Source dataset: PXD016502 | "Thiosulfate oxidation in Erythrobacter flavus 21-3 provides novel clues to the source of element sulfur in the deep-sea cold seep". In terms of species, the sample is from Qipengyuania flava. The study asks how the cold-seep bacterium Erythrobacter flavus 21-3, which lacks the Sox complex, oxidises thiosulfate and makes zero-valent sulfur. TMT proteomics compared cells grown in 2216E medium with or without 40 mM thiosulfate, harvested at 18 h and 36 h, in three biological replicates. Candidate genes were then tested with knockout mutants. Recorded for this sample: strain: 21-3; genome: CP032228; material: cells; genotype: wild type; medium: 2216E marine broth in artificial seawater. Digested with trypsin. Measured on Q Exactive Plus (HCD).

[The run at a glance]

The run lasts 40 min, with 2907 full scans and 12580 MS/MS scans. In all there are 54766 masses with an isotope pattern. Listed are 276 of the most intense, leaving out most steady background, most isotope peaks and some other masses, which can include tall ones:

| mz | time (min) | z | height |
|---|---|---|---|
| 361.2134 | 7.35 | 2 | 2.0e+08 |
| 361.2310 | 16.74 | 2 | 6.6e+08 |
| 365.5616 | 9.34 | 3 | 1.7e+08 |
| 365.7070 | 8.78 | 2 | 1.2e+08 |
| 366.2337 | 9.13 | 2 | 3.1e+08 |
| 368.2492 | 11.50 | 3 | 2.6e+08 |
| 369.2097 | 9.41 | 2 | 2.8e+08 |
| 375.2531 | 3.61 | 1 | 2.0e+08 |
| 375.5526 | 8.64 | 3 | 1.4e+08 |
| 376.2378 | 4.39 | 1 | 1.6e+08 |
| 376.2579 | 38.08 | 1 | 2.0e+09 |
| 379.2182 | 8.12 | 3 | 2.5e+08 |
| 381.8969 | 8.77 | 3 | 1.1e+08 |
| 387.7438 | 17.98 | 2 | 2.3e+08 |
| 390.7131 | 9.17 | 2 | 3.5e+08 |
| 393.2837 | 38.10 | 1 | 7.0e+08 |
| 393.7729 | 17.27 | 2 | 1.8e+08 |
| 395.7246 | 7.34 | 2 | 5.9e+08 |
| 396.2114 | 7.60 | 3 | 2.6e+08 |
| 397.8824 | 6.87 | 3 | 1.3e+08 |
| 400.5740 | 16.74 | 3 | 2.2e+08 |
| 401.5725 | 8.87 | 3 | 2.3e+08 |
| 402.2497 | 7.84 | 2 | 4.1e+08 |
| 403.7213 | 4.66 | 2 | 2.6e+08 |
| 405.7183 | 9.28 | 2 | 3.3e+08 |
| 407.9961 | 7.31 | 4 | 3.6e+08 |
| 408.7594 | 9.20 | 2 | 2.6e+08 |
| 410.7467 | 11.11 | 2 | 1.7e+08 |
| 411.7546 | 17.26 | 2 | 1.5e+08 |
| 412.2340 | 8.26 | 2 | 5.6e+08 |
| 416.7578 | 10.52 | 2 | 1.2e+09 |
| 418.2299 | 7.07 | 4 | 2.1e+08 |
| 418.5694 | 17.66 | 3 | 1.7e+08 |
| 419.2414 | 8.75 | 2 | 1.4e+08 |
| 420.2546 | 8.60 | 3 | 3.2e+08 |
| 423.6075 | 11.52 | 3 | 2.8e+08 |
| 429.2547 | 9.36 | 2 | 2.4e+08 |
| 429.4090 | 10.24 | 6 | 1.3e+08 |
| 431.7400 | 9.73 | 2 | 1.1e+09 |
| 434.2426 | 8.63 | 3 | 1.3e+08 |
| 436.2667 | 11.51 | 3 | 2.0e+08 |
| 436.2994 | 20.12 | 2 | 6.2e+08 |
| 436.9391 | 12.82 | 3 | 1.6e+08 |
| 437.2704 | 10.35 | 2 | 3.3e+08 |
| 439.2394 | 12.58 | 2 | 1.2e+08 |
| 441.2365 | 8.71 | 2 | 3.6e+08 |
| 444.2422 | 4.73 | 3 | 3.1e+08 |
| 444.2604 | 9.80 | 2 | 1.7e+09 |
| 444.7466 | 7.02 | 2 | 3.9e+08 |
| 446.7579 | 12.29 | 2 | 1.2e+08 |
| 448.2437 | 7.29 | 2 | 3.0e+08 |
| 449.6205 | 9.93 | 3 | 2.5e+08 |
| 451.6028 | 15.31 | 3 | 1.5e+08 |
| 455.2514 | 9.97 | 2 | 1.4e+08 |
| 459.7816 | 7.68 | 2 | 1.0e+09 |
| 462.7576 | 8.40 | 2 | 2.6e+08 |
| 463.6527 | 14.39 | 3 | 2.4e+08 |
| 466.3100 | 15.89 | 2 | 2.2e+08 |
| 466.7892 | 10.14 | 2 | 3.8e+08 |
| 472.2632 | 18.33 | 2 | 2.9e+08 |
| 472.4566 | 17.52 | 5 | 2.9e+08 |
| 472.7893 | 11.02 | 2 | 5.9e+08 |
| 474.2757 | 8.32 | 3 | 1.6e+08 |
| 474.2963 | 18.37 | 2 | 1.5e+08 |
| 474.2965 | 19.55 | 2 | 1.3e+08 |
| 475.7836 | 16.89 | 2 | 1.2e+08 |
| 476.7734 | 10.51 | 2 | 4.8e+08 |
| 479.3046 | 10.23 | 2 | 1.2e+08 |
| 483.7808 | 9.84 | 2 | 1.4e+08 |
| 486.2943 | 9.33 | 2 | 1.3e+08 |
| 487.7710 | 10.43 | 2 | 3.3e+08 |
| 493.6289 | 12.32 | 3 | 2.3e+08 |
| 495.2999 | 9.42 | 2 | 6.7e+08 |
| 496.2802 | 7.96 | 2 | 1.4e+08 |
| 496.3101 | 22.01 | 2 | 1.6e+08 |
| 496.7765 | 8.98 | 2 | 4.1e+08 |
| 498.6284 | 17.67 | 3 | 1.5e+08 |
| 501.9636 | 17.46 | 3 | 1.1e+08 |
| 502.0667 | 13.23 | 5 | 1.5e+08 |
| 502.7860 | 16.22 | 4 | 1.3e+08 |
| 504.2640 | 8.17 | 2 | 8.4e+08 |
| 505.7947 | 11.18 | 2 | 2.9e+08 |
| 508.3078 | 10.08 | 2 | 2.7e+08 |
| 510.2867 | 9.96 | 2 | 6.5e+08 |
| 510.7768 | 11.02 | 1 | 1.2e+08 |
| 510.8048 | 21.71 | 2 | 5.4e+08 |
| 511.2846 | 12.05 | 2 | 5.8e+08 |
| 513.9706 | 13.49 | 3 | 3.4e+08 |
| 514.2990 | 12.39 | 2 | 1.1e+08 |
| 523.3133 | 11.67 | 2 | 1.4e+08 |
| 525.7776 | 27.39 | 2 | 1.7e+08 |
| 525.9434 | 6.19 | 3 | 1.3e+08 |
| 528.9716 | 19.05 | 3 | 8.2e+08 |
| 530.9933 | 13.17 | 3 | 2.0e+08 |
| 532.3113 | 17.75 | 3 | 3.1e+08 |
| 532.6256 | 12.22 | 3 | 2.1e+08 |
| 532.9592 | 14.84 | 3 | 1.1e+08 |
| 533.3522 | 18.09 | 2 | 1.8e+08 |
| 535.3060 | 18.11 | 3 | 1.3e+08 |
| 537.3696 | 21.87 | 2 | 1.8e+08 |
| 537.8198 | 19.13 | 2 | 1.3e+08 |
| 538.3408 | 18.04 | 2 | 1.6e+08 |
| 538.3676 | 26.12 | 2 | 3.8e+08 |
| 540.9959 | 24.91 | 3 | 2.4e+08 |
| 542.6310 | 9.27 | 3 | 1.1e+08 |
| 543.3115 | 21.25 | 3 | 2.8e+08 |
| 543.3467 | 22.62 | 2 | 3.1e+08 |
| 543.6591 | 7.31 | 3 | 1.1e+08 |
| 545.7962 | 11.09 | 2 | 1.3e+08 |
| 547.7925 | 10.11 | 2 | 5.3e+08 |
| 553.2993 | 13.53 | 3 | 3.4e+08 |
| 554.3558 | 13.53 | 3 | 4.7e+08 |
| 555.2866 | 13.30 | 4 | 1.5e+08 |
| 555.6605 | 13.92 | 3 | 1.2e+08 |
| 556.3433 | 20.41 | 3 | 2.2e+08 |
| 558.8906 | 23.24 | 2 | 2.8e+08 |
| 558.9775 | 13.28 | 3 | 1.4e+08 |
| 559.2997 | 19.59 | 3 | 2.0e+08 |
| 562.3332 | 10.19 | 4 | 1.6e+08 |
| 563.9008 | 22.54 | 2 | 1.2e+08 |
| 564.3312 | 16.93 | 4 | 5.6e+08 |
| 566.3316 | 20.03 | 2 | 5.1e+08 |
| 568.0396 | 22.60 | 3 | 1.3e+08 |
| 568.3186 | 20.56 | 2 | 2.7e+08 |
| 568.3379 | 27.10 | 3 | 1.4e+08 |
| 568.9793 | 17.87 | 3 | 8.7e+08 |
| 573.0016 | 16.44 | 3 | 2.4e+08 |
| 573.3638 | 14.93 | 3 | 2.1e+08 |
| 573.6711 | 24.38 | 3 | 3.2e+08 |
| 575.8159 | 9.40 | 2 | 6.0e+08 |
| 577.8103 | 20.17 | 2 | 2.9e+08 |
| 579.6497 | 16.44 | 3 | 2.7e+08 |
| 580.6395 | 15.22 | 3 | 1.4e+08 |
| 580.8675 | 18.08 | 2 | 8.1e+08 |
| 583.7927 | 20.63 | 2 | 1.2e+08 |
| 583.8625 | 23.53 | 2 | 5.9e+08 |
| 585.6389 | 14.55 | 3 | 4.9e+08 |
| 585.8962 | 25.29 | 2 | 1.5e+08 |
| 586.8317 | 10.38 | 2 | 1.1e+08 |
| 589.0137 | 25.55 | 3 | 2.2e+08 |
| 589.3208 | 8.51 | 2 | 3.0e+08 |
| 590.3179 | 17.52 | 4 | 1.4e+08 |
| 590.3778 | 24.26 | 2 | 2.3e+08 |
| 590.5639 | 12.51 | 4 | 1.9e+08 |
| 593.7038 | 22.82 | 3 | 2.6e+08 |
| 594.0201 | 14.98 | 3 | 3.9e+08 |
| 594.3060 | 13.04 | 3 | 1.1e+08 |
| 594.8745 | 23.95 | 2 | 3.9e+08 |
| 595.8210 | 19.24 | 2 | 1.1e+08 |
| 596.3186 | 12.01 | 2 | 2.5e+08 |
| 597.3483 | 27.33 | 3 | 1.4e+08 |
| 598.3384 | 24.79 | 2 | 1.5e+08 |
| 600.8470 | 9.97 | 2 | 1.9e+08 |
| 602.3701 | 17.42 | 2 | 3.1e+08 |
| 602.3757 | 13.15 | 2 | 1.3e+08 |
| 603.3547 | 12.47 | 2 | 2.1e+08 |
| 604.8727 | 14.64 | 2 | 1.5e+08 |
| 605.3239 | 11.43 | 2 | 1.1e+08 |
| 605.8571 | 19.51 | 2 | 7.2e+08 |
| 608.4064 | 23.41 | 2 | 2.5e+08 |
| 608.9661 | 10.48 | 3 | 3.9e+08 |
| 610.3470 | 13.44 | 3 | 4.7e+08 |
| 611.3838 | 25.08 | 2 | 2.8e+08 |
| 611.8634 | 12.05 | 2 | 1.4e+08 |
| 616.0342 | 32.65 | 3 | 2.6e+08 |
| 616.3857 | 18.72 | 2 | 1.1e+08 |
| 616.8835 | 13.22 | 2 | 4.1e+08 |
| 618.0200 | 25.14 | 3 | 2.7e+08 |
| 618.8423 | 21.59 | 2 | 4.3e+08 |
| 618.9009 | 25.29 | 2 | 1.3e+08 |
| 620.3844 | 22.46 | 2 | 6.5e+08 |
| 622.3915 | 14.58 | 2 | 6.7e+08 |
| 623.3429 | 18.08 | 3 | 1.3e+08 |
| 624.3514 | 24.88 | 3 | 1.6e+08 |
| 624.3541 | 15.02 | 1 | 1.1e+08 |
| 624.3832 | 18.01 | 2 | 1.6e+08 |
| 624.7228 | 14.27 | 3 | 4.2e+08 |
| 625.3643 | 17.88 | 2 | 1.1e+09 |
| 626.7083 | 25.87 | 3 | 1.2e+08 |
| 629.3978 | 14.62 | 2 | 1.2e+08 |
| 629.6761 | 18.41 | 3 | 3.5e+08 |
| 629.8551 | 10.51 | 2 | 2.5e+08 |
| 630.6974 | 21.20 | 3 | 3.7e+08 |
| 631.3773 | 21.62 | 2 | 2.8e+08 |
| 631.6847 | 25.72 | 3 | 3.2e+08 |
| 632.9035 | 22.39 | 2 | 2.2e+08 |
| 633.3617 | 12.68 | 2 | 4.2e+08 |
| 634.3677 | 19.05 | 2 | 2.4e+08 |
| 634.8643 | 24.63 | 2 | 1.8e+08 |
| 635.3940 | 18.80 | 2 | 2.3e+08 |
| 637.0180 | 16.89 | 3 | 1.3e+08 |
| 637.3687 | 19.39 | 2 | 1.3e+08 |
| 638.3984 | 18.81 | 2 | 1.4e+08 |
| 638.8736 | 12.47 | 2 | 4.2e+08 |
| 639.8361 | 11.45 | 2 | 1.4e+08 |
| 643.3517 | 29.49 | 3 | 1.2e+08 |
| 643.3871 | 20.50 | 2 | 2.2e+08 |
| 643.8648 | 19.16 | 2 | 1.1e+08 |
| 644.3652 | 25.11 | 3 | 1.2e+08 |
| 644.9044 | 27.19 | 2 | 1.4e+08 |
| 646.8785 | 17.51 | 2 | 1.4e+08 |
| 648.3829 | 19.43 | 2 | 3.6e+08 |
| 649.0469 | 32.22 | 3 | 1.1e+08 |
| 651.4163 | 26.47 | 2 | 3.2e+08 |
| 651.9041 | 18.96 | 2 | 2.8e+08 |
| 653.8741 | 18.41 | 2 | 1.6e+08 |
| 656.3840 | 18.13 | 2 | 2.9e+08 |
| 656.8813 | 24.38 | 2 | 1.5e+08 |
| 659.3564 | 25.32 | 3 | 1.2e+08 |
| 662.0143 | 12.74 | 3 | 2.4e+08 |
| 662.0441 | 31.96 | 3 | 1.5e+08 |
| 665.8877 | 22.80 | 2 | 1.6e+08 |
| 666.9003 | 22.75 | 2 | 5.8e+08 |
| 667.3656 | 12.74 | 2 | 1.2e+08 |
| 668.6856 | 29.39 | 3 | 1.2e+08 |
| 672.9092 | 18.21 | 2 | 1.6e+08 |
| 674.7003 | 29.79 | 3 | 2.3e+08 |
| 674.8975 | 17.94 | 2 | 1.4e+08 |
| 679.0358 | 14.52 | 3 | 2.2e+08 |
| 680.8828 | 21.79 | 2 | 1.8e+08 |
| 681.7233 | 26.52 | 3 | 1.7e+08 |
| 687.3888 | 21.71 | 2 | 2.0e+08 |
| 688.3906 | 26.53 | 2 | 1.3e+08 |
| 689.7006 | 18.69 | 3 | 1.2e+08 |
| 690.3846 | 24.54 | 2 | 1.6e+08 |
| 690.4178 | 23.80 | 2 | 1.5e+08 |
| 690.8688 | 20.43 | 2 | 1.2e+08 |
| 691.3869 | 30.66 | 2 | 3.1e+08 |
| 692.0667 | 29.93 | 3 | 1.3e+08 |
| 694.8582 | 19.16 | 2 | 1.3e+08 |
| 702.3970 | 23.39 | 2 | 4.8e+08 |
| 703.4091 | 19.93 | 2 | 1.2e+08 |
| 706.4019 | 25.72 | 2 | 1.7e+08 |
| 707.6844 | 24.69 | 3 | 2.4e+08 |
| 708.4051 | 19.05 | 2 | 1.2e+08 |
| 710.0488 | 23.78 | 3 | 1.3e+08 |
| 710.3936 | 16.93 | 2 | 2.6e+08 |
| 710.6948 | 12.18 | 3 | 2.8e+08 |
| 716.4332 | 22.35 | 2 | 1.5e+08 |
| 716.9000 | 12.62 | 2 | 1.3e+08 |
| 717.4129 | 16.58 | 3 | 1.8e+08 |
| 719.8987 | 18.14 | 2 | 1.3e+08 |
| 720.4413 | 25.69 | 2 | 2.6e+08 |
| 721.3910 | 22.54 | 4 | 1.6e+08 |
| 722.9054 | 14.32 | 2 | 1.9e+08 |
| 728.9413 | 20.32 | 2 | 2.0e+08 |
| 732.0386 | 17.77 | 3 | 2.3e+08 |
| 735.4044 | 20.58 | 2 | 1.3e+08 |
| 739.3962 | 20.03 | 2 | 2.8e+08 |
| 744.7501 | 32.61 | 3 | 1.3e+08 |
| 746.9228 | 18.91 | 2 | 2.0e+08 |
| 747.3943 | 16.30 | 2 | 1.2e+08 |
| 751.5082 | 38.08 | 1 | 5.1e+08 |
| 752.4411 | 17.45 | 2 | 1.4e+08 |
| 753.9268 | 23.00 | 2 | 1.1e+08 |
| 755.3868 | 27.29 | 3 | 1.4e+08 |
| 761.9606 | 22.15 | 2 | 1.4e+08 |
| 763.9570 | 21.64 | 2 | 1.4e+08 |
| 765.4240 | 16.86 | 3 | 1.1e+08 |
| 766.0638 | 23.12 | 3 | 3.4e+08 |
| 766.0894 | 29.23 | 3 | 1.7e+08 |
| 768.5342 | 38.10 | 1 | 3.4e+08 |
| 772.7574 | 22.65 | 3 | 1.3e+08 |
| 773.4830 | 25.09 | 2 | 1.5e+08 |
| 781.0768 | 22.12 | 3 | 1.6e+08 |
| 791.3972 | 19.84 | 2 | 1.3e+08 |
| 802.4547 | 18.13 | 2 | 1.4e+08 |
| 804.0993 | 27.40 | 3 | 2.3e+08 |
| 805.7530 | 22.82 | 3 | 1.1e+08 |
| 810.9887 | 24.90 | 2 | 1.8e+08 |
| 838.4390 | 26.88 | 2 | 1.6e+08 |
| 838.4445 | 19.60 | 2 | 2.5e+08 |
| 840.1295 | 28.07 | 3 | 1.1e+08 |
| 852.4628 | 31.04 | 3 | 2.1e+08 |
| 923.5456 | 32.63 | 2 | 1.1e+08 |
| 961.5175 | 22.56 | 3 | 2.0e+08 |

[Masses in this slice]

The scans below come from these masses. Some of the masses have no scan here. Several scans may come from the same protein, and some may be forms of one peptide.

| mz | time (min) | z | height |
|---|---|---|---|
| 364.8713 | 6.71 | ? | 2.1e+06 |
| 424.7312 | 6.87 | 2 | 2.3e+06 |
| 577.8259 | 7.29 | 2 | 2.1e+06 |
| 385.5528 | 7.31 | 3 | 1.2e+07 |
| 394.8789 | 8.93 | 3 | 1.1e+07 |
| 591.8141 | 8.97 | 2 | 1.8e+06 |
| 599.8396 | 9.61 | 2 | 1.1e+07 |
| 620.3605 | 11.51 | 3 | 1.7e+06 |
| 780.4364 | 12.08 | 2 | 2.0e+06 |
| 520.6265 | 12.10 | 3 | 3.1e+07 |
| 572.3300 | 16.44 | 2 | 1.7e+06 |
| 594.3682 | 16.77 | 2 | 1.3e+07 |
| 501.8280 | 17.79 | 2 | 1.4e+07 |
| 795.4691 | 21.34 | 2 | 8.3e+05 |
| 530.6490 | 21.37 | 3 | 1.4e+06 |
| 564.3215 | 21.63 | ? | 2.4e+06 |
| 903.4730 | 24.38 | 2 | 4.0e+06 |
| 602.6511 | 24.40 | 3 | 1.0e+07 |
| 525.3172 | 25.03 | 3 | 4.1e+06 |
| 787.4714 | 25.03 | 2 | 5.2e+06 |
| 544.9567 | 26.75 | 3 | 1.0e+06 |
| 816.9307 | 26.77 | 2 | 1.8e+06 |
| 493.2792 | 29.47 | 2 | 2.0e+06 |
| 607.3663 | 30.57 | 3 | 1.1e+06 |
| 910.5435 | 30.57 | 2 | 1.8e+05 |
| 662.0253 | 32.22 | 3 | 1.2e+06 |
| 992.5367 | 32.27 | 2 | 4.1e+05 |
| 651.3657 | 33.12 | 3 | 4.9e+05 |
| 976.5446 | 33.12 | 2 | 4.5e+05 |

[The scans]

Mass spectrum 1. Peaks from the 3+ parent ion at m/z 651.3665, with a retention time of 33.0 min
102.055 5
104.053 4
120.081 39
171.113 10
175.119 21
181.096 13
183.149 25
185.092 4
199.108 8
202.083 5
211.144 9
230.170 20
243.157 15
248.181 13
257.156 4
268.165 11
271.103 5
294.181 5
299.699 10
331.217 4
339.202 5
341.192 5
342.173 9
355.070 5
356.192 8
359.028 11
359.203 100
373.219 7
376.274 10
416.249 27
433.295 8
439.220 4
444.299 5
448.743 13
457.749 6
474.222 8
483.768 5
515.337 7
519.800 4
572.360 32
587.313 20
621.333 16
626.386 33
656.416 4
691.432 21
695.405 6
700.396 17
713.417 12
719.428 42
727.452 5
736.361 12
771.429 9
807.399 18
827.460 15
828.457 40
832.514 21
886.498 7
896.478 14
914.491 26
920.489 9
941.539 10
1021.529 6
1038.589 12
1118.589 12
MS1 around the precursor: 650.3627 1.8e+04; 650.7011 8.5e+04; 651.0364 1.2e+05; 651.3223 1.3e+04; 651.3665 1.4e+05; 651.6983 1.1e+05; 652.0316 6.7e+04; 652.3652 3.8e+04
Likeliest peptide: (tmt)-WPISNSPLGALLDPSR [0.99]
Labelled peaks:
ion	m/z
y1 +R	175.119
y3 +PS	359.203
y5 +LD	587.313
y6 +L	700.396
y7 +A	771.429
y8 +G	828.457
y9 +L	941.539
y10 +P	1038.589
y10^2	519.800
b1 +(tmt)-W	416.249
b3 +PI	626.386
b4 +S	713.417
b5 +N	827.460
b6 +S	914.491
y3-H2O	341.192
y3-NH3	342.173
b4-H2O	695.405
b6-H2O	896.478
a6	886.498
internal-LG	171.113
internal-PI-CO	183.149
internal-SP	185.092
internal-SN	202.083
internal-PI	211.144
internal-PLG	268.165
internal-PLGA	339.202
whole tag	230.170

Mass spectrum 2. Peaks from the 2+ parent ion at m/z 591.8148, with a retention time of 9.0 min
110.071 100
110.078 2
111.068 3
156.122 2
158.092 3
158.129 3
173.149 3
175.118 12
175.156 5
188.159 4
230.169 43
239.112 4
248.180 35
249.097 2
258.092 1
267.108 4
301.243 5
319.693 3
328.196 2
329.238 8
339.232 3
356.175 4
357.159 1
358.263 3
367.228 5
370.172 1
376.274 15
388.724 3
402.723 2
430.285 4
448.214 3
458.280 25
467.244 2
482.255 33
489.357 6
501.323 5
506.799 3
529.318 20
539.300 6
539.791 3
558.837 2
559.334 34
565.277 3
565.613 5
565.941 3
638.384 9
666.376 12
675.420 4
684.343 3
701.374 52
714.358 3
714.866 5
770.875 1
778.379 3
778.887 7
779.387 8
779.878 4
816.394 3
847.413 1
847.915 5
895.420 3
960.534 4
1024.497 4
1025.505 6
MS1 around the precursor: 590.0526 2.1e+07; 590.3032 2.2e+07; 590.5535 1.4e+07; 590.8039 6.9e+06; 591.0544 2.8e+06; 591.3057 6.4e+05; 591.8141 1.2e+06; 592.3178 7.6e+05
Likeliest peptide: (tmt)-HDPC(cam)VGIR [0.99]
Labelled peaks:
ion	m/z
y1 +R	175.118
y6	701.374
y7 +D	816.394
b1 +(tmt)-H	367.228
b2 +D	482.255
b4^2 +PC(cam)	370.172
b6 +VG	895.420
b6^2	448.214
y1-NH3	158.092
y3-NH3	328.196
y6-NH3	684.343
a1	339.232
internal-PC(cam)V	357.159
immonium H	110.071
whole tag	230.169

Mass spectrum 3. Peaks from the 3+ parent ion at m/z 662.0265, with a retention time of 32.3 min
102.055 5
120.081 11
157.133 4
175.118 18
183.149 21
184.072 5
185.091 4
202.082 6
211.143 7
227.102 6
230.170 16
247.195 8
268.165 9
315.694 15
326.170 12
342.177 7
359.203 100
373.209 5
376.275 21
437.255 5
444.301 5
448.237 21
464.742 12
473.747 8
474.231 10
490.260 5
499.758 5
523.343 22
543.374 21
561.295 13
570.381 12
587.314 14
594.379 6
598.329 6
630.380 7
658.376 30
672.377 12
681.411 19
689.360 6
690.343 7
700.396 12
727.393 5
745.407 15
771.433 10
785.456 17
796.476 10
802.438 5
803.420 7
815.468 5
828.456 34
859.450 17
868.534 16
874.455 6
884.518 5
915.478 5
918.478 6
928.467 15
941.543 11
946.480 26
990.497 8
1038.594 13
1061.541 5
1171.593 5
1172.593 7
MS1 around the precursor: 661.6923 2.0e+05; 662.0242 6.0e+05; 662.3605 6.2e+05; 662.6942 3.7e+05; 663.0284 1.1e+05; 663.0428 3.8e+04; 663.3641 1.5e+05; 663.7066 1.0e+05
Against scan 1, this peptide measures about 31.98 Da heavier. Shared peaks include that scan's y1, y3, y5, y6, y7, y8, y9 and y10. Shifted by that mass: scan 1's b1 to 448.237, b3 to 658.376, b4 to 745.407, b5 to 859.450, b6 to 946.480.
Likeliest peptide: (tmt)-W(diox)PISNSPLGALLDPSR [0.90]
Labelled peaks:
ion	m/z
y1 +R	175.118
y3 +PS	359.203
y4 +D	474.231
y5 +L	587.314
y6 +L	700.396
y7 +A	771.433
y8 +G	828.456
y9 +L	941.543
y10 +P	1038.594
b1 +(tmt)-W(diox)	448.237
b3 +PI	658.376
b4 +S	745.407
b5 +N	859.450
b6 +S	946.480
y3-NH3	342.177
b4-H2O	727.393
b6-H2O	928.467
a3	630.380
internal-PI-CO	183.149
internal-SN-H2O	184.072
internal-SP	185.091
internal-SN	202.082
internal-PI	211.143
internal-PLG	268.165
internal-LDP	326.170
whole tag	230.170

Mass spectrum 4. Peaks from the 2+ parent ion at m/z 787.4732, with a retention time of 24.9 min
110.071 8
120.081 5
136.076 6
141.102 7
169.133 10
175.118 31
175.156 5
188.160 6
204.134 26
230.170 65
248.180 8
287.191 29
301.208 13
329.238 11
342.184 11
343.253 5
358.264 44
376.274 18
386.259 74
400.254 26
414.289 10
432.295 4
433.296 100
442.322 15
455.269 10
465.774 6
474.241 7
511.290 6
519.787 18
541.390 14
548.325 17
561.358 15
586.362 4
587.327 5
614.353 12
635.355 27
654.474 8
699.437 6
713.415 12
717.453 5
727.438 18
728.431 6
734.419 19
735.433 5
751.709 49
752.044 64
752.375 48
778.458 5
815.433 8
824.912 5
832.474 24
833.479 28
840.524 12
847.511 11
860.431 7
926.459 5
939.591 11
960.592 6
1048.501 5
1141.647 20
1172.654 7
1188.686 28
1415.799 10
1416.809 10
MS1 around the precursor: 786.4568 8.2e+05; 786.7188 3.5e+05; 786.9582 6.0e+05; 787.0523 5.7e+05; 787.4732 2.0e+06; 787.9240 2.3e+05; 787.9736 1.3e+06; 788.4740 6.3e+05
Likeliest peptide: (tmt)-GVPMLIVSN(deam)GK(tmt) [0.99]
Labelled peaks:
ion	m/z
y1 +K(tmt)	376.274
y2 +G	433.296
y3 +N(deam)	548.325
y4 +S	635.355
y5 +V	734.419
y6 +I	847.511
y7 +L	960.592
y9 +PM	1188.686
b1 +(tmt)-G	287.191
b2 +V	386.259
b4 +PM	614.353
b5 +L	727.438
b6 +I	840.524
b7 +V	939.591
b9 +SN(deam)	1141.647
a2	358.264
a4	586.362
a5	699.437
precursor-H2O^2	778.458
internal-PML	342.184
internal-PMLI	455.269
whole tag	230.170

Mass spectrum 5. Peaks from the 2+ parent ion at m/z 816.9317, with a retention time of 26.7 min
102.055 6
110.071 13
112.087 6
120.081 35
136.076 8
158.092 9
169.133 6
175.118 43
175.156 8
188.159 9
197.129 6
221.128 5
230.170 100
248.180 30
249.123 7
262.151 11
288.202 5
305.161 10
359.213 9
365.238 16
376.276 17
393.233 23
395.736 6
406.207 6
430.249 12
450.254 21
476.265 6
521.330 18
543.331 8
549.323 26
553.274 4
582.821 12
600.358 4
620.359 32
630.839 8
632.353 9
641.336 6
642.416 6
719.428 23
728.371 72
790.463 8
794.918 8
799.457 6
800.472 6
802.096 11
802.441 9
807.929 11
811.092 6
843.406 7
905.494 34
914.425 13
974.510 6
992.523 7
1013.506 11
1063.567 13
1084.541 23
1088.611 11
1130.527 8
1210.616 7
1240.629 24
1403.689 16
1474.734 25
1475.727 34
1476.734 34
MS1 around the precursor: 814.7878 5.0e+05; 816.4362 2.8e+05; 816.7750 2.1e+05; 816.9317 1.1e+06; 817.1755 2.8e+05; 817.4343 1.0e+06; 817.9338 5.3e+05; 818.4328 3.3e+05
Likeliest peptide: (tmt)-YGVAVADSAFTFR [0.99]
Labelled peaks:
ion	m/z
y1 +R	175.118
y5	641.336
y6 +S	728.371
y7 +D	843.406
y8 +A	914.425
y9 +V	1013.506
y10 +A	1084.541
y12 +GV	1240.629
b1 +(tmt)-Y	393.233
b2 +G	450.254
b3 +V	549.323
b4 +A	620.359
b5 +V	719.428
b6 +A	790.463
b7 +D	905.494
b8 +S	992.523
b9 +A	1063.567
b10 +F	1210.616
y1-NH3	158.092
y2-NH3	305.161
y3-NH3	406.207
y4-NH3	553.274
b8-H2O	974.510
a1	365.238
a3	521.330
precursor-H2O^2	807.929
internal-FT-CO	221.128
internal-FT	249.123
immonium R-NH3	112.087
immonium F	120.081
immonium Y	136.076
whole tag	230.170

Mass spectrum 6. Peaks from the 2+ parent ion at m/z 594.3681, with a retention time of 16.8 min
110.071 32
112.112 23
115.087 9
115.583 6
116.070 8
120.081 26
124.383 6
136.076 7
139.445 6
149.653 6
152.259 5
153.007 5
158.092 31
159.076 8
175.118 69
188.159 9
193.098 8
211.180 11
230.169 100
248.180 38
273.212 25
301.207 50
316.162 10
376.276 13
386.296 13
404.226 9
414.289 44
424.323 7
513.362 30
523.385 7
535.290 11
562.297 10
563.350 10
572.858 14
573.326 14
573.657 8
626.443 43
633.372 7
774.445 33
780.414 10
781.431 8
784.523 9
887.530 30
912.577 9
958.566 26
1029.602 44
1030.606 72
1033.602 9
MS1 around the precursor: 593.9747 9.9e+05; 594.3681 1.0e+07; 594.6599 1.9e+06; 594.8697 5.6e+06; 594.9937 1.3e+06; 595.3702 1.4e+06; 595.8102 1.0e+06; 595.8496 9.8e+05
Likeliest peptide: (tmt)-AIVLTGAGTR [0.99]
Labelled peaks:
ion	m/z
y1 +R	175.118
y4 +AGT	404.226
y6 +TG	562.297
y8 +VL	774.445
y9 +I	887.530
b1 +(tmt)-A	301.207
b2 +I	414.289
b3 +V	513.362
b4 +L	626.443
b6 +TG	784.523
b8 +AG	912.577
y1-NH3	158.092
y3-NH3	316.162
a1	273.212
a2	386.296
internal-TG	159.076
whole tag	230.169

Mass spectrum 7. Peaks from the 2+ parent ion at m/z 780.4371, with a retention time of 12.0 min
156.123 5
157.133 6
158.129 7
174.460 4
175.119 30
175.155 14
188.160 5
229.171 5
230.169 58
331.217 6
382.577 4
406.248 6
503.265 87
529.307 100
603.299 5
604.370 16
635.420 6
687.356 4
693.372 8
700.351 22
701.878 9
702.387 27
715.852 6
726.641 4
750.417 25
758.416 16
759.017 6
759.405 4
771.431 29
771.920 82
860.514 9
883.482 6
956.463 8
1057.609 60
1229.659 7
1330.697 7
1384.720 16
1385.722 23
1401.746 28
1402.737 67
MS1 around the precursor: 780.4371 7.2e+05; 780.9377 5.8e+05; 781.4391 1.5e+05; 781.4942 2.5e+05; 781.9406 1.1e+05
Likeliest peptide: (tmt)-TGDK(tmt)PGWGQR [0.99]
Labelled peaks:
ion	m/z
y1 +R	175.119
y5	603.299
y6 +P	700.351
y7 +K(tmt)	1057.609
y7^2	529.307
y9 +GD	1229.659
b1 +(tmt)-T	331.217
b3 +GD	503.265
b4 +K(tmt)	860.514
precursor-H2O^2	771.431
precursor-NH3^2	771.920
whole tag	230.169

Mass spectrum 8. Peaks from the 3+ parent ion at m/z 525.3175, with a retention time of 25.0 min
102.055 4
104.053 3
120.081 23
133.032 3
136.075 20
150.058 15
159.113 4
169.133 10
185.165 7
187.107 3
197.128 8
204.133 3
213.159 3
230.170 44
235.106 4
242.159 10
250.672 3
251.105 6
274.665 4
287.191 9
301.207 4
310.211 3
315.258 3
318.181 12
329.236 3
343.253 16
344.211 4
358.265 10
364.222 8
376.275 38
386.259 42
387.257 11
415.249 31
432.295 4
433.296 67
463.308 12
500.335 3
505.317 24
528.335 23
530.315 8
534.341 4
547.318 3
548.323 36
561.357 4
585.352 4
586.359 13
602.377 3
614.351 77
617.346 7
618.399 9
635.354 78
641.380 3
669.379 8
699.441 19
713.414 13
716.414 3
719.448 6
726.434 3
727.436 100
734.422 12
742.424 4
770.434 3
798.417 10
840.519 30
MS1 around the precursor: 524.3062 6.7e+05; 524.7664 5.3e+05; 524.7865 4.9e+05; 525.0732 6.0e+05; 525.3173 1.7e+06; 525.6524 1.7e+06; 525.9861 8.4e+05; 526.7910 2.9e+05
Same neutral mass as scan 4, in a different charge state and at about the same time. Shared peaks include that scan's b4, b5, b6, y1, y2, y3, y4 and y5.
Likeliest peptide: (tmt)-GVPMLIVSN(deam)GK(tmt) [0.99]
Labelled peaks:
ion	m/z
y1 +K(tmt)	376.275
y2 +G	433.296
y3 +N(deam)	548.323
y3^2	274.665
y4 +S	635.354
y4^2	318.181
y5 +V	734.422
b1 +(tmt)-G	287.191
b2 +V	386.259
b4 +PM	614.351
b5 +L	727.436
b6 +I	840.519
y3-H2O	530.315
y4-H2O	617.346
y5-H2O	716.414
y6-H2O^2	415.249
a2	358.265
a4	586.359
a5	699.441
internal-VS-CO	159.113
internal-VP-CO	169.133
internal-IV-CO	185.165
internal-VS	187.107
internal-VP	197.128
internal-IV	213.159
immonium M	104.053
whole tag	230.170

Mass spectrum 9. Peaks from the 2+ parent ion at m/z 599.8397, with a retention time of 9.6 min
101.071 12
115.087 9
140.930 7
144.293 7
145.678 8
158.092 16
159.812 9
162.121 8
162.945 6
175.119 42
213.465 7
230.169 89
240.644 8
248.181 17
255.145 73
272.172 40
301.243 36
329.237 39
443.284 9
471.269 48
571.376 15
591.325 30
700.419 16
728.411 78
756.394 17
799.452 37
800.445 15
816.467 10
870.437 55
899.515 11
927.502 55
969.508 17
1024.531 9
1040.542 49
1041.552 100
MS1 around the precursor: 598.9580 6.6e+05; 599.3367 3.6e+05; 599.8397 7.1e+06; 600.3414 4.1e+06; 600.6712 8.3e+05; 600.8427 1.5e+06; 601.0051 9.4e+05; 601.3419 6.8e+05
Likeliest peptide: (tmt)-VNGVEAQPR [0.99]
Labelled peaks:
ion	m/z
y1 +R	175.119
y2 +P	272.172
y4 +AQ	471.269
y7 +GVE	756.394
y8 +N	870.437
b1 +(tmt)-V	329.237
b2 +N	443.284
b5 +GVE	728.411
b6 +A	799.452
b7 +Q	927.502
y1-NH3	158.092
y2-NH3	255.145
a1	301.243
a5	700.419
a7	899.515
precursor-NH3^2	591.325
immonium Q	101.071
whole tag	230.169

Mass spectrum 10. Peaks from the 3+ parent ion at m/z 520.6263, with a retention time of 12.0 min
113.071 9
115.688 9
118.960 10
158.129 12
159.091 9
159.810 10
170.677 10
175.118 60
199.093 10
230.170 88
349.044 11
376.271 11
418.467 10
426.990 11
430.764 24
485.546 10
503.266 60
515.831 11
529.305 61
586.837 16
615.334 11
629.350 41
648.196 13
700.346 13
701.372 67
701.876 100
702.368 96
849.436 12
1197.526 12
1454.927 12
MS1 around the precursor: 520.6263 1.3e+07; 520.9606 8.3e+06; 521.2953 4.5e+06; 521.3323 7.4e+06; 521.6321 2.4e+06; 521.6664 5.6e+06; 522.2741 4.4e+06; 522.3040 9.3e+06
The same neutral mass as scan 7, at another charge and at about the same time. Shared peaks include that scan's b3, y1, y6 and y7^2.
Likeliest peptide: (tmt)-TGDK(tmt)PGWGQR [0.98]
Labelled peaks:
ion	m/z
y1 +R	175.118
y6	700.346
y7^2 +K(tmt)	529.305
y9^2 +GD	615.334
b3 +(tmt)-TGD	503.266
b4^2 +K(tmt)	430.764
b8^2	629.350
immonium W	159.091
whole tag	230.170

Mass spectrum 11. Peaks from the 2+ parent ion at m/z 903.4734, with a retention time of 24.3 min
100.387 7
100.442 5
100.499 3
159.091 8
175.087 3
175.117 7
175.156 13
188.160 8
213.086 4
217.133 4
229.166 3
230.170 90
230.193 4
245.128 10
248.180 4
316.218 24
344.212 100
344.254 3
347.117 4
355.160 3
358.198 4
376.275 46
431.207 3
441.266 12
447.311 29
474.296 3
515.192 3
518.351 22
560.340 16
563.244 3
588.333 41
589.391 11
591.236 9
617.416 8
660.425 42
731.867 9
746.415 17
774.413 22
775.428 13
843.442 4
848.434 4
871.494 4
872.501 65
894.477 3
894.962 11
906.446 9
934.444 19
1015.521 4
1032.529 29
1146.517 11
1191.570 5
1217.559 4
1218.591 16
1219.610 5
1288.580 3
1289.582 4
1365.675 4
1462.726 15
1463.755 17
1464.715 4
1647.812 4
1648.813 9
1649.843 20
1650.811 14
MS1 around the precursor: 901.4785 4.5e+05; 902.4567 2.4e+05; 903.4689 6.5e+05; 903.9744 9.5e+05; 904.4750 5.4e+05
Likeliest peptide: (tmt)-NPFWC(cam)PDAAAAK(tmt) [0.99]
Labelled peaks:
ion	m/z
y1 +K(tmt)	376.275
y2 +A	447.311
y3 +A	518.351
y4 +A	589.391
y5 +A	660.425
y7 +PD	872.501
y8 +C(cam)	1032.529
y9 +W	1218.591
y10 +F	1365.675
y11 +P	1462.726
y11^2	731.867
b1 +(tmt)-N	344.212
b2 +P	441.266
b3 +F	588.333
b4 +W	774.413
b5 +C(cam)	934.444
b7 +PD	1146.517
b8 +A	1217.559
b9 +A	1288.580
y8-NH3	1015.521
a1	316.218
a3	560.340
a4	746.415
a5	906.446
precursor-H2O^2	894.477
precursor-NH3^2	894.962
internal-PD	213.086
internal-PF-CO	217.133
internal-PF	245.128
internal-WC(cam)	347.117
internal-PDAA	355.160
internal-PFW	431.207
internal-PFWC(cam)	591.236
immonium W	159.091
whole tag	230.170
b9 isotope	1289.582

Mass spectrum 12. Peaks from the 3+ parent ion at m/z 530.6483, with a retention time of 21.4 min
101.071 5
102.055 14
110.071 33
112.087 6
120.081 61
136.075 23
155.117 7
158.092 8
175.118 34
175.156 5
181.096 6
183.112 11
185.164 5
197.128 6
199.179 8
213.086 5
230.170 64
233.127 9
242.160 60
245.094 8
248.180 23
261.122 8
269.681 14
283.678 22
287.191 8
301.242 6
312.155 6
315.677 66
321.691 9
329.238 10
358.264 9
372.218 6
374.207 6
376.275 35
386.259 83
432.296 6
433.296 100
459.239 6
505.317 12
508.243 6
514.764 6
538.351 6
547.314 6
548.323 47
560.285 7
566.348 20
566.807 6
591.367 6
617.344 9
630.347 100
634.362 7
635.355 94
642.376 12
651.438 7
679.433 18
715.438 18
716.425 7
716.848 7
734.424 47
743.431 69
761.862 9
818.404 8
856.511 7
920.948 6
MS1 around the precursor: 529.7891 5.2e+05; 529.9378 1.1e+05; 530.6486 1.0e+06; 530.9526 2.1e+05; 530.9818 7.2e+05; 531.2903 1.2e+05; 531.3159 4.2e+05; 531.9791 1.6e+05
Against scan 4, the neutral mass is about 15.99 Da heavier. The peaks in common include that scan's b1, b2, y1, y2, y3, y4 and y5. Moved by the same mass: that scan's b4 to 630.347, b5 to 743.431, b6 to 856.511.
Likeliest peptide: (tmt)-GVPM(ox)LIVSN(deam)GK(tmt) [0.98]
Labelled peaks:
ion	m/z
y1 +K(tmt)	376.275
y2 +G	433.296
y3 +N(deam)	548.323
y4 +S	635.355
y5 +V	734.424
b1 +(tmt)-G	287.191
b2 +V	386.259
b4 +PM(ox)	630.347
b5 +L	743.431
b6 +I	856.511
y4-H2O	617.344
b4-CH4SO	566.348
b5-CH4SO	679.433
a2	358.264
a5	715.438
internal-VP	197.128
internal-PM(ox)	245.094
internal-M(ox)LI	374.207
whole tag	230.170

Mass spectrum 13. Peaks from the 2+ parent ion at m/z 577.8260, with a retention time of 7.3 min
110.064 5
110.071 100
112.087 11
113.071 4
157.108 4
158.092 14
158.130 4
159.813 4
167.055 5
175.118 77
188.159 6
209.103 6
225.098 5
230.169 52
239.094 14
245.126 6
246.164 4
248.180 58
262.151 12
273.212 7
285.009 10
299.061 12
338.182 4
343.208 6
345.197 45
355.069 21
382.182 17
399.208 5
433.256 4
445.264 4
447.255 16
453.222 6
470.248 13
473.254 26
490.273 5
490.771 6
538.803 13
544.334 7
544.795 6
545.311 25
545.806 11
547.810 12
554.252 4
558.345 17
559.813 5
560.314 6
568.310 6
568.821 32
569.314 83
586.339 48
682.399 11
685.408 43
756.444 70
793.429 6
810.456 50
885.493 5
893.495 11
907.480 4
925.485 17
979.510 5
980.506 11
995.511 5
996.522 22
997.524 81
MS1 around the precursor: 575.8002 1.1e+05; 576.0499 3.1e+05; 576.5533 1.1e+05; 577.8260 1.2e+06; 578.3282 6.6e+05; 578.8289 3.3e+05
Likeliest peptide: (tmt)-DQIVAHSR [0.99]
Labelled peaks:
ion	m/z
y1 +R	175.118
y2 +S	262.151
y3 +H	399.208
y4 +A	470.248
y5 +V	569.314
y6 +I	682.399
y7 +Q	810.456
b1 +(tmt)-D	345.197
b2 +Q	473.254
b3 +I	586.339
b4 +V	685.408
b5 +A	756.444
b6 +H	893.495
b6^2	447.255
b7^2 +S	490.771
y1-H2O	157.108
y1-NH3	158.092
y2-NH3	245.126
y3-NH3	382.182
y4-NH3	453.222
y7-NH3	793.429
a2	445.264
a3	558.345
precursor-H2O^2	568.821
internal-AH	209.103
internal-HS	225.098
immonium H	110.071
immonium R-NH3	112.087
whole tag	230.169

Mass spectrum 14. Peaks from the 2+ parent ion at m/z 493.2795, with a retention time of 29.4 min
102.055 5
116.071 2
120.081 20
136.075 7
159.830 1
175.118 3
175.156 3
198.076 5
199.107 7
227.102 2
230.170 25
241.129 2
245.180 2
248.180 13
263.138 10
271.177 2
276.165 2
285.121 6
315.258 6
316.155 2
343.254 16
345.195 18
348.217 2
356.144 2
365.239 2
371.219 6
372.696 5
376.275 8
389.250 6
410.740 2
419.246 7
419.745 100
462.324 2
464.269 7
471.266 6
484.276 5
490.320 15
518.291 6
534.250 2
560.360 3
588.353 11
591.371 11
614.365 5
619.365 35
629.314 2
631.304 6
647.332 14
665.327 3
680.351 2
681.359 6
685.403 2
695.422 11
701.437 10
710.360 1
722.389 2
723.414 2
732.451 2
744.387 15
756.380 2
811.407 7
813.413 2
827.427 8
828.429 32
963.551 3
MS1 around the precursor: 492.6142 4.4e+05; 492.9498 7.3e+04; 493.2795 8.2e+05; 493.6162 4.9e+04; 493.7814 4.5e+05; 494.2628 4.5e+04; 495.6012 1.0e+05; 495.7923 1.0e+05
Likeliest peptide: no confident match

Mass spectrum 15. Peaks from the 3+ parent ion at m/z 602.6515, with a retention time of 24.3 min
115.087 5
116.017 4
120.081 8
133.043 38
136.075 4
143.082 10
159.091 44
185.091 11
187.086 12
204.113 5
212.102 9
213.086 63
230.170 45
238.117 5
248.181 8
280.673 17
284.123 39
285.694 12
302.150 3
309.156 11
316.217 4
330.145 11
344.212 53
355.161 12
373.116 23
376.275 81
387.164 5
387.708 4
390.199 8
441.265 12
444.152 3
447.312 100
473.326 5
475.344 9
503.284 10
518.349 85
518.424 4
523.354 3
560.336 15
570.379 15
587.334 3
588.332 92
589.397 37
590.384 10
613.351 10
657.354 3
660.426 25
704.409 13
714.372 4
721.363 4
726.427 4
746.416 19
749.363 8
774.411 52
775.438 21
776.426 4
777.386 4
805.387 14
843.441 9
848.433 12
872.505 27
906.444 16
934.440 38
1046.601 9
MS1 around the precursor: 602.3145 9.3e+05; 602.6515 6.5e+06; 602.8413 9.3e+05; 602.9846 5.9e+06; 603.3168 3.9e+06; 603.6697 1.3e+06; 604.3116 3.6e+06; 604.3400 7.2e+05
The same neutral mass as scan 11, in a different charge state and at about the same time. Recurring here: that scan's b3, b4, b5, y1, y2, y3, y5 and y7.
Likeliest peptide: (tmt)-NPFWC(cam)PDAAAAK(tmt) [0.99]
Labelled peaks:
ion	m/z
y1 +K(tmt)	376.275
y2 +A	447.312
y3 +A	518.349
y5 +AA	660.426
y7 +PD	872.505
b1 +(tmt)-N	344.212
b2 +P	441.265
b3 +F	588.332
b4 +W	774.411
b5 +C(cam)	934.440
a1	316.217
a3	560.336
a4	746.416
a5	906.444
internal-AA-CO	115.087
internal-AA	143.082
internal-PD-CO	185.091
internal-PD	213.086
internal-PDA	284.123
internal-PDAA	355.161
internal-C(cam)PD	373.116
internal-C(cam)PDA	444.152
immonium F	120.081
immonium C(cam)	133.043
immonium W	159.091
whole tag	230.170

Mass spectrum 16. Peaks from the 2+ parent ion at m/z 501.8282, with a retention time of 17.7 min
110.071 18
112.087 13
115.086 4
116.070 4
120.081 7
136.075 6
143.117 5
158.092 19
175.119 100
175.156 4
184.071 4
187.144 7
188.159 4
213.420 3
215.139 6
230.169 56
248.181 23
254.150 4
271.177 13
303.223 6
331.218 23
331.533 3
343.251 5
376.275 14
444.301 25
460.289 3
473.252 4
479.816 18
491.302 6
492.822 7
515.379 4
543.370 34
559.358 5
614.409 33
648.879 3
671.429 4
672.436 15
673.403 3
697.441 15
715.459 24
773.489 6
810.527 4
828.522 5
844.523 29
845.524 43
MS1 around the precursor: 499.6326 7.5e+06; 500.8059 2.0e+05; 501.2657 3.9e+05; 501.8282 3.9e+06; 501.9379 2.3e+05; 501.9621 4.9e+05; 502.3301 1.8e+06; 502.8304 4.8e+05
Likeliest peptide: (tmt)-TLVATLR [0.99]
Labelled peaks:
ion	m/z
y1 +R	175.119
y4 +ATL	460.289
y5 +V	559.358
y6 +L	672.436
b1 +(tmt)-T	331.218
b2 +L	444.301
b3 +V	543.370
b4 +A	614.409
b5 +T	715.459
y1-NH3	158.092
y2-NH3	271.177
b5-H2O	697.441
b6-H2O	810.527
a1	303.223
a3	515.379
precursor-H2O^2	492.822
internal-TL-CO	187.144
internal-TL	215.139
immonium R-NH3	112.087
whole tag	230.169

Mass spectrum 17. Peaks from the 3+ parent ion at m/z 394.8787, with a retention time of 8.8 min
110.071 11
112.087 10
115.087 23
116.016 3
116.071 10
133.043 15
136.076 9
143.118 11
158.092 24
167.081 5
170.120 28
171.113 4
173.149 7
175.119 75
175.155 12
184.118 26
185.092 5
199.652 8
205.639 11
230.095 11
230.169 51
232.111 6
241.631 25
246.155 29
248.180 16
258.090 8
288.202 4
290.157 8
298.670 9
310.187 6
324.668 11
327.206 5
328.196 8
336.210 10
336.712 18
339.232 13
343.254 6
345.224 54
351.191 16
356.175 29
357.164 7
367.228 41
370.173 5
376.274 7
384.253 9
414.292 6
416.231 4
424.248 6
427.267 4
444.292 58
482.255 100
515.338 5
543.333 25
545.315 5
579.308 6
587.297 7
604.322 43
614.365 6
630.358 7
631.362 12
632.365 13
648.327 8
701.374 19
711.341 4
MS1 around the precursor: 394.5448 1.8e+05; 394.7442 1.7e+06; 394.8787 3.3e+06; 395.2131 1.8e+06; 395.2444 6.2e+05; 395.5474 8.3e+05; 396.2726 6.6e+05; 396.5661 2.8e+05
The same neutral mass as scan 2, in a different charge state and at about the same time. The peaks in common include that scan's b1, b2, b4^2, y1 and y6.
Likeliest peptide: (tmt)-HDPC(cam)VGIR [0.99]
Labelled peaks:
ion	m/z
y1 +R	175.119
y2 +I	288.202
y3 +G	345.224
y4 +V	444.292
y5 +C(cam)	604.322
y6 +P	701.374
y6^2	351.191
b1 +(tmt)-H	367.228
b1^2	184.118
b2 +D	482.255
b2^2	241.631
b3 +P	579.308
b3^2	290.157
b4^2 +C(cam)	370.173
y1-NH3	158.092
y3-NH3	328.196
y4-NH3	427.267
y5-NH3	587.297
a1	339.232
internal-GI-CO	143.118
internal-GI	171.113
internal-PC(cam)-CO	230.095
internal-PC(cam)	258.090
immonium H	110.071
immonium R-NH3	112.087
immonium C(cam)	133.043
whole tag	230.169

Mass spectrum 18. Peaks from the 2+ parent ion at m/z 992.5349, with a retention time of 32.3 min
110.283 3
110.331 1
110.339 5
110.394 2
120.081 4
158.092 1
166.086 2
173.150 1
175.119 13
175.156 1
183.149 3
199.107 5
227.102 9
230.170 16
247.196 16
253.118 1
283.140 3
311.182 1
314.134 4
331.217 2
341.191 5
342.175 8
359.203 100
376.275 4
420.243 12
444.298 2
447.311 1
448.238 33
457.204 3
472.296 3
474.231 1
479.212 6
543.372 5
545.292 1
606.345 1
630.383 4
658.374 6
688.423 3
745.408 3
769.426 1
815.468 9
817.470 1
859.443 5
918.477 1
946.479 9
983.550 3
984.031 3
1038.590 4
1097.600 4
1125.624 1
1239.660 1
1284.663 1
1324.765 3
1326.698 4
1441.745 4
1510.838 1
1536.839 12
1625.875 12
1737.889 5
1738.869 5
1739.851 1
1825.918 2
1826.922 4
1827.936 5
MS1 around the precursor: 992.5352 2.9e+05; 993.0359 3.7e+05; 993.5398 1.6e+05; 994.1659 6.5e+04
Same neutral mass as scan 3, in a different charge state and at about the same time. The peaks in common include that scan's b3, b4, b5, b6, y1, y3, y4 and y10.
Likeliest peptide: (tmt)-W(diox)PISNSPLGALLDPSR [0.90]
Labelled peaks:
ion	m/z
y1 +R	175.119
y3 +PS	359.203
y4 +D	474.231
y10	1038.590
y11 +S	1125.624
y12 +N	1239.660
y13 +S	1326.698
y15 +PI	1536.839
b1 +(tmt)-W(diox)	448.238
b2 +P	545.292
b3 +I	658.374
b4 +S	745.408
b5 +N	859.443
b6 +S	946.479
b10	1284.663
b12 +LL	1510.838
b13 +D	1625.875
y1-NH3	158.092
y3-H2O	341.191
y3-NH3	342.175
y4-NH3	457.204
a1	420.243
a3	630.383
precursor-NH3^2	984.031
whole tag	230.170

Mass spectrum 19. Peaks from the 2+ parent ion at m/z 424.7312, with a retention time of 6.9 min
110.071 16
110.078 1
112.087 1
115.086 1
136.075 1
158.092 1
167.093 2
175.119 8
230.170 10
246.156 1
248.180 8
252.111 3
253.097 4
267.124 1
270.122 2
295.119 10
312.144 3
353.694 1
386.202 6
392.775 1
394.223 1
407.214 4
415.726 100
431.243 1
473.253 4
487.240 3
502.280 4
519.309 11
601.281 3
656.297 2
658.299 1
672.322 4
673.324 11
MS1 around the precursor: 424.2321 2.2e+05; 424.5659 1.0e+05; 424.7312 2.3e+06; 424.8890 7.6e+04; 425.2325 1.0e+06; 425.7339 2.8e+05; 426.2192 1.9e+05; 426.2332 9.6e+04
Likeliest peptide: no peptide assigned

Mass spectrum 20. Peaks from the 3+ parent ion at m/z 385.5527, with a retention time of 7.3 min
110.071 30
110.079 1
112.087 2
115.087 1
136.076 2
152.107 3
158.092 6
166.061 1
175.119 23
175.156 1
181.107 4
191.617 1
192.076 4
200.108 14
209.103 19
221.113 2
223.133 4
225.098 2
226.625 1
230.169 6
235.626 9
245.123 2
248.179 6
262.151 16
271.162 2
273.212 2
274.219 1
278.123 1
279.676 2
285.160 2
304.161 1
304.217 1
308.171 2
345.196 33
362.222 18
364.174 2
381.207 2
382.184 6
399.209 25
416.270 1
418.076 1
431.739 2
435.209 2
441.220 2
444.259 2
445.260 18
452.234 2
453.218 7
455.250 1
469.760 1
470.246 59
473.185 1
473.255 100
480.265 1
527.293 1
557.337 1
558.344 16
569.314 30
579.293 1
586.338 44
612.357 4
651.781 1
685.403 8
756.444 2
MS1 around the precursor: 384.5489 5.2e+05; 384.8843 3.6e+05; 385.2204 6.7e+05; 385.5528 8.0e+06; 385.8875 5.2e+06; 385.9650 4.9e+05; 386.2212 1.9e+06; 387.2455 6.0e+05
Same neutral mass as scan 13, at another charge and at about the same time. The peaks in common include scan 13's b3, b4, b5, y1, y2, y3, y4 and y5.
Likeliest peptide: (tmt)-DQIVAHSR [0.99]
Labelled peaks:
ion	m/z
y1 +R	175.119
y2 +S	262.151
y3 +H	399.209
y3^2	200.108
y4 +A	470.246
y4^2	235.626
y5 +V	569.314
y5^2	285.160
b1 +(tmt)-D	345.196
b2 +Q	473.255
b3 +I	586.338
b4 +V	685.403
b5 +A	756.444
y1-NH3	158.092
y2-NH3	245.123
y3-NH3	382.184
y4-H2O	452.234
y4-NH3	453.218
a2	445.260
a3	558.344
internal-AH-CO	181.107
internal-AH	209.103
internal-HS	225.098
internal-VAH	308.171
immonium H	110.071
immonium R-NH3	112.087
whole tag	230.169

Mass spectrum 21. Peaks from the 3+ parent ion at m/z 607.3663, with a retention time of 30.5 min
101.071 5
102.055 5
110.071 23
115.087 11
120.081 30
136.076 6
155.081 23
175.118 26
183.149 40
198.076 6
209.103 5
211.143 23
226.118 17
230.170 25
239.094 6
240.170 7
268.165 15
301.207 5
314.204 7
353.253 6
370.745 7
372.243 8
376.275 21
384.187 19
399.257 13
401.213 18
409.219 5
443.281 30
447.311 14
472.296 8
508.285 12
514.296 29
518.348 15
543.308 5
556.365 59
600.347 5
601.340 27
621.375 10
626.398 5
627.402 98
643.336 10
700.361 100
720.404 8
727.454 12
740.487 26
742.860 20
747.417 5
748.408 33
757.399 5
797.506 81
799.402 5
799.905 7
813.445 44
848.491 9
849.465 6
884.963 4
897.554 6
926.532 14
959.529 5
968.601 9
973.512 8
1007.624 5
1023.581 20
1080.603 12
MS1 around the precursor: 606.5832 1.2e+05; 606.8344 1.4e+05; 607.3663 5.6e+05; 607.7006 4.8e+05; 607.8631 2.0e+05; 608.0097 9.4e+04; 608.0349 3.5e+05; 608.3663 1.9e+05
Likeliest peptide: (tmt)-AAALALGPLIGELPER [0.99]
Labelled peaks:
ion	m/z
y1 +R	175.118
y3 +PE	401.213
y4 +L	514.296
y5 +E	643.336
y6 +G	700.361
y7 +I	813.445
y8 +L	926.532
y9 +P	1023.581
y10 +G	1080.603
b1 +(tmt)-A	301.207
b2 +A	372.243
b3 +A	443.281
b4 +L	556.365
b5 +A	627.402
b6 +L	740.487
b7 +G	797.506
y3-NH3	384.187
internal-GP	155.081
internal-PL-CO	183.149
internal-PL	211.143
internal-LGP	268.165
immonium E	102.055
whole tag	230.170

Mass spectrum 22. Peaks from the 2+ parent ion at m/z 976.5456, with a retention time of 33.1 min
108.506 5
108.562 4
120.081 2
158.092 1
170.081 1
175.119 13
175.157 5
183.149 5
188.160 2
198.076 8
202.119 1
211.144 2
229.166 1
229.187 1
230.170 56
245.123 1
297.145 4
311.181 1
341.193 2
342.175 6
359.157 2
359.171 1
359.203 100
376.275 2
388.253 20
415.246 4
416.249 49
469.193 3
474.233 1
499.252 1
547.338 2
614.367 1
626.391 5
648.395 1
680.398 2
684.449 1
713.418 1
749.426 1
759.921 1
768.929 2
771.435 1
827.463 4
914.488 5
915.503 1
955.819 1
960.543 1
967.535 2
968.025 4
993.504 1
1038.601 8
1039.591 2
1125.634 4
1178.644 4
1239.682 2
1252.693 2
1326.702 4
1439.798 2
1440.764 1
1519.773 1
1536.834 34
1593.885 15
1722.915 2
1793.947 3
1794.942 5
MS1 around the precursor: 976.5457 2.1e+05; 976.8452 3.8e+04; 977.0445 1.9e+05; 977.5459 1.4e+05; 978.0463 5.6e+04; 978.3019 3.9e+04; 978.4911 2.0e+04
The same neutral mass as scan 1, in a different charge state and at about the same time. Recurring here: that scan's b3, b4, b5, b6, y1, y3, y7 and y10.
Likeliest peptide: (tmt)-WPISNSPLGALLDPSR [0.99]
Labelled peaks:
ion	m/z
y1 +R	175.119
y3 +PS	359.203
y4 +D	474.233
y7 +ALL	771.435
y10 +PLG	1038.601
y11 +S	1125.634
y12 +N	1239.682
y13 +S	1326.702
y14 +I	1439.798
y15 +P	1536.834
y15^2	768.929
b1 +(tmt)-W	416.249
b3 +PI	626.391
b4 +S	713.418
b5 +N	827.463
b6 +S	914.488
b10	1252.693
b13 +LLD	1593.885
y1-NH3	158.092
y2-NH3	245.123
y3-H2O	341.193
y3-NH3	342.175
y15-H2O^2	759.921
a1	388.253
precursor-H2O^2	967.535
precursor-NH3^2	968.025
internal-PI-CO	183.149
internal-PI	211.144
internal-PISNS	499.252
whole tag	230.170

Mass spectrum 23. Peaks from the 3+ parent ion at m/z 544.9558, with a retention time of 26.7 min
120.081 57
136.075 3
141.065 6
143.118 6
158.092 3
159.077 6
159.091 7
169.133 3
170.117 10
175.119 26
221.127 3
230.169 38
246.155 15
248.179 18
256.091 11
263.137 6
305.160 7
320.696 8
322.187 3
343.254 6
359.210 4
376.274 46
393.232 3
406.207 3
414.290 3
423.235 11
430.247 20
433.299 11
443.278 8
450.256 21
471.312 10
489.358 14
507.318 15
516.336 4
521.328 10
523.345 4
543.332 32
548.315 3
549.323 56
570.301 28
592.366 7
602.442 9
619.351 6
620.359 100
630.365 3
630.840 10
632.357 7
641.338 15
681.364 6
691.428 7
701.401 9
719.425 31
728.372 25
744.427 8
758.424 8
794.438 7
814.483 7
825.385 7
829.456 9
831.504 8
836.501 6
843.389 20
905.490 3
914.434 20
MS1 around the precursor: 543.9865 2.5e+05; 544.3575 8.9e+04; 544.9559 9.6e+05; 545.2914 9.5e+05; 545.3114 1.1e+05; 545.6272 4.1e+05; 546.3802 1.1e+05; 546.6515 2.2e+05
The same neutral mass as scan 5, in a different charge state and at about the same time. The peaks in common include that scan's b4, b5, b7, y1, y5, y6, y7 and y8.
Likeliest peptide: (tmt)-YGVAVADSAFTFR [0.99]
Labelled peaks:
ion	m/z
y1 +R	175.119
y2 +F	322.187
y3 +T	423.235
y4 +F	570.301
y5 +A	641.338
y6 +S	728.372
y7 +D	843.389
y8 +A	914.434
b1 +(tmt)-Y	393.232
b2 +G	450.256
b3 +V	549.323
b4 +A	620.359
b5 +V	719.425
b7 +AD	905.490
y1-NH3	158.092
y2-NH3	305.160
y3-NH3	406.207
y7-H2O	825.385
a3	521.328
a4	592.366
a5	691.428
internal-SA-H2O	141.065
internal-SA	159.077
immonium F	120.081
immonium Y	136.075
whole tag	230.169

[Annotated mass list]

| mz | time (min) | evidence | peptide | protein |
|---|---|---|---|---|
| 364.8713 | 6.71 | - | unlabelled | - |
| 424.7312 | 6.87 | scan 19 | unlabelled | - |
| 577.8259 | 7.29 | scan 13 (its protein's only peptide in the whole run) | (tmt)-DQIVAHSR | Uncharacterized protein (A0A5P6N9I5) (rests on one peptide) |
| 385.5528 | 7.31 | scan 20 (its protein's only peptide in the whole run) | (tmt)-DQIVAHSR | Uncharacterized protein (A0A5P6N9I5) (rests on one peptide) |
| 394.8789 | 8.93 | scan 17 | (tmt)-HDPC(cam)VGIR | aroC |
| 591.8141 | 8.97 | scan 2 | (tmt)-HDPC(cam)VGIR | aroC |
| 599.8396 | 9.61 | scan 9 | (tmt)-VNGVEAQPR | Putative quercetin 2,3-dioxygenase (A0A3T1CJ81) |
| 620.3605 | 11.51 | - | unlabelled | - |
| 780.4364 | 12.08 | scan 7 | (tmt)-TGDK(tmt)PGWGQR | Putative quercetin 2,3-dioxygenase (A0A3T1CJ81) |
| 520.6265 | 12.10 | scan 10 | (tmt)-TGDK(tmt)PGWGQR | Putative quercetin 2,3-dioxygenase (A0A3T1CJ81) |
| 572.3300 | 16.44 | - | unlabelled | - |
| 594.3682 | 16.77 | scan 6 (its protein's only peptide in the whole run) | (tmt)-AIVLTGAGTR | Enoyl-CoA hydratase (A0A5P6N962) (rests on one peptide) |
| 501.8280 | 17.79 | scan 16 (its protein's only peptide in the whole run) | (tmt)-TLVATLR | serB (rests on one peptide) |
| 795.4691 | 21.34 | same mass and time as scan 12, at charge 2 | (tmt)-GVPM(ox)LIVSN(deam)GK(tmt) | Outer membrane lipoprotein carrier protein LolA (A0A5P6N989) |
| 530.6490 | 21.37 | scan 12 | (tmt)-GVPM(ox)LIVSN(deam)GK(tmt) | Outer membrane lipoprotein carrier protein LolA (A0A5P6N989) |
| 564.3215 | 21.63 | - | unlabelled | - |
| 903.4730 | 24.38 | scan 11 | (tmt)-NPFWC(cam)PDAAAAK(tmt) | aroC |
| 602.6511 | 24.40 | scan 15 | (tmt)-NPFWC(cam)PDAAAAK(tmt) | aroC |
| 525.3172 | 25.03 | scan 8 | (tmt)-GVPMLIVSN(deam)GK(tmt) | Outer membrane lipoprotein carrier protein LolA (A0A5P6N989) |
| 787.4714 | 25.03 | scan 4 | (tmt)-GVPMLIVSN(deam)GK(tmt) | Outer membrane lipoprotein carrier protein LolA (A0A5P6N989) |
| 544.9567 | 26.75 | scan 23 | (tmt)-YGVAVADSAFTFR | Outer membrane lipoprotein carrier protein LolA (A0A5P6N989) |
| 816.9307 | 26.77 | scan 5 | (tmt)-YGVAVADSAFTFR | Outer membrane lipoprotein carrier protein LolA (A0A5P6N989) |
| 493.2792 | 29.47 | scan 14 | unlabelled | - |
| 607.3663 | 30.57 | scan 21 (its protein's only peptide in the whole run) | (tmt)-AAALALGPLIGELPER | Efflux transporter outer membrane subunit (A0A5P6N7U4) (rests on one peptide) |
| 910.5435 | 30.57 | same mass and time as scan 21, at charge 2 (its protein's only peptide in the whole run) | (tmt)-AAALALGPLIGELPER | Efflux transporter outer membrane subunit (A0A5P6N7U4) (rests on one peptide) |
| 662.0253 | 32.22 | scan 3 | (tmt)-W(diox)PISNSPLGALLDPSR | Outer membrane lipoprotein carrier protein LolA (A0A5P6N989) |
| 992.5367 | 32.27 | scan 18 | (tmt)-W(diox)PISNSPLGALLDPSR | Outer membrane lipoprotein carrier protein LolA (A0A5P6N989) |
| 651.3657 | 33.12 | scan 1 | (tmt)-WPISNSPLGALLDPSR | Outer membrane lipoprotein carrier protein LolA (A0A5P6N989) |
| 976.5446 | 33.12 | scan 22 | (tmt)-WPISNSPLGALLDPSR | Outer membrane lipoprotein carrier protein LolA (A0A5P6N989) |

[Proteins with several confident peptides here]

- Scans 1, 3, 4, 5, 8, 12, 18, 22 and 23: 3 peptides of Outer membrane lipoprotein carrier protein LolA (D0Y83_04185, A0A5P6N989, Qipengyuania flava). These scans cover residues 88-98, 113-128 and 198-210 of its 220 residues.
- Scans 2, 11, 15 and 17: 2 peptides of Chorismate synthase (aroC, A0A5P6N9T3, Qipengyuania flava). These scans cover residues 175-186 and 323-330 of its 355 residues.
- Scans 7, 9 and 10: 2 peptides of Putative quercetin 2,3-dioxygenase (EKJ_18470, A0A3T1CJ81, Qipengyuania flava). These scans cover residues 123-132 and 197-205 of its 232 residues.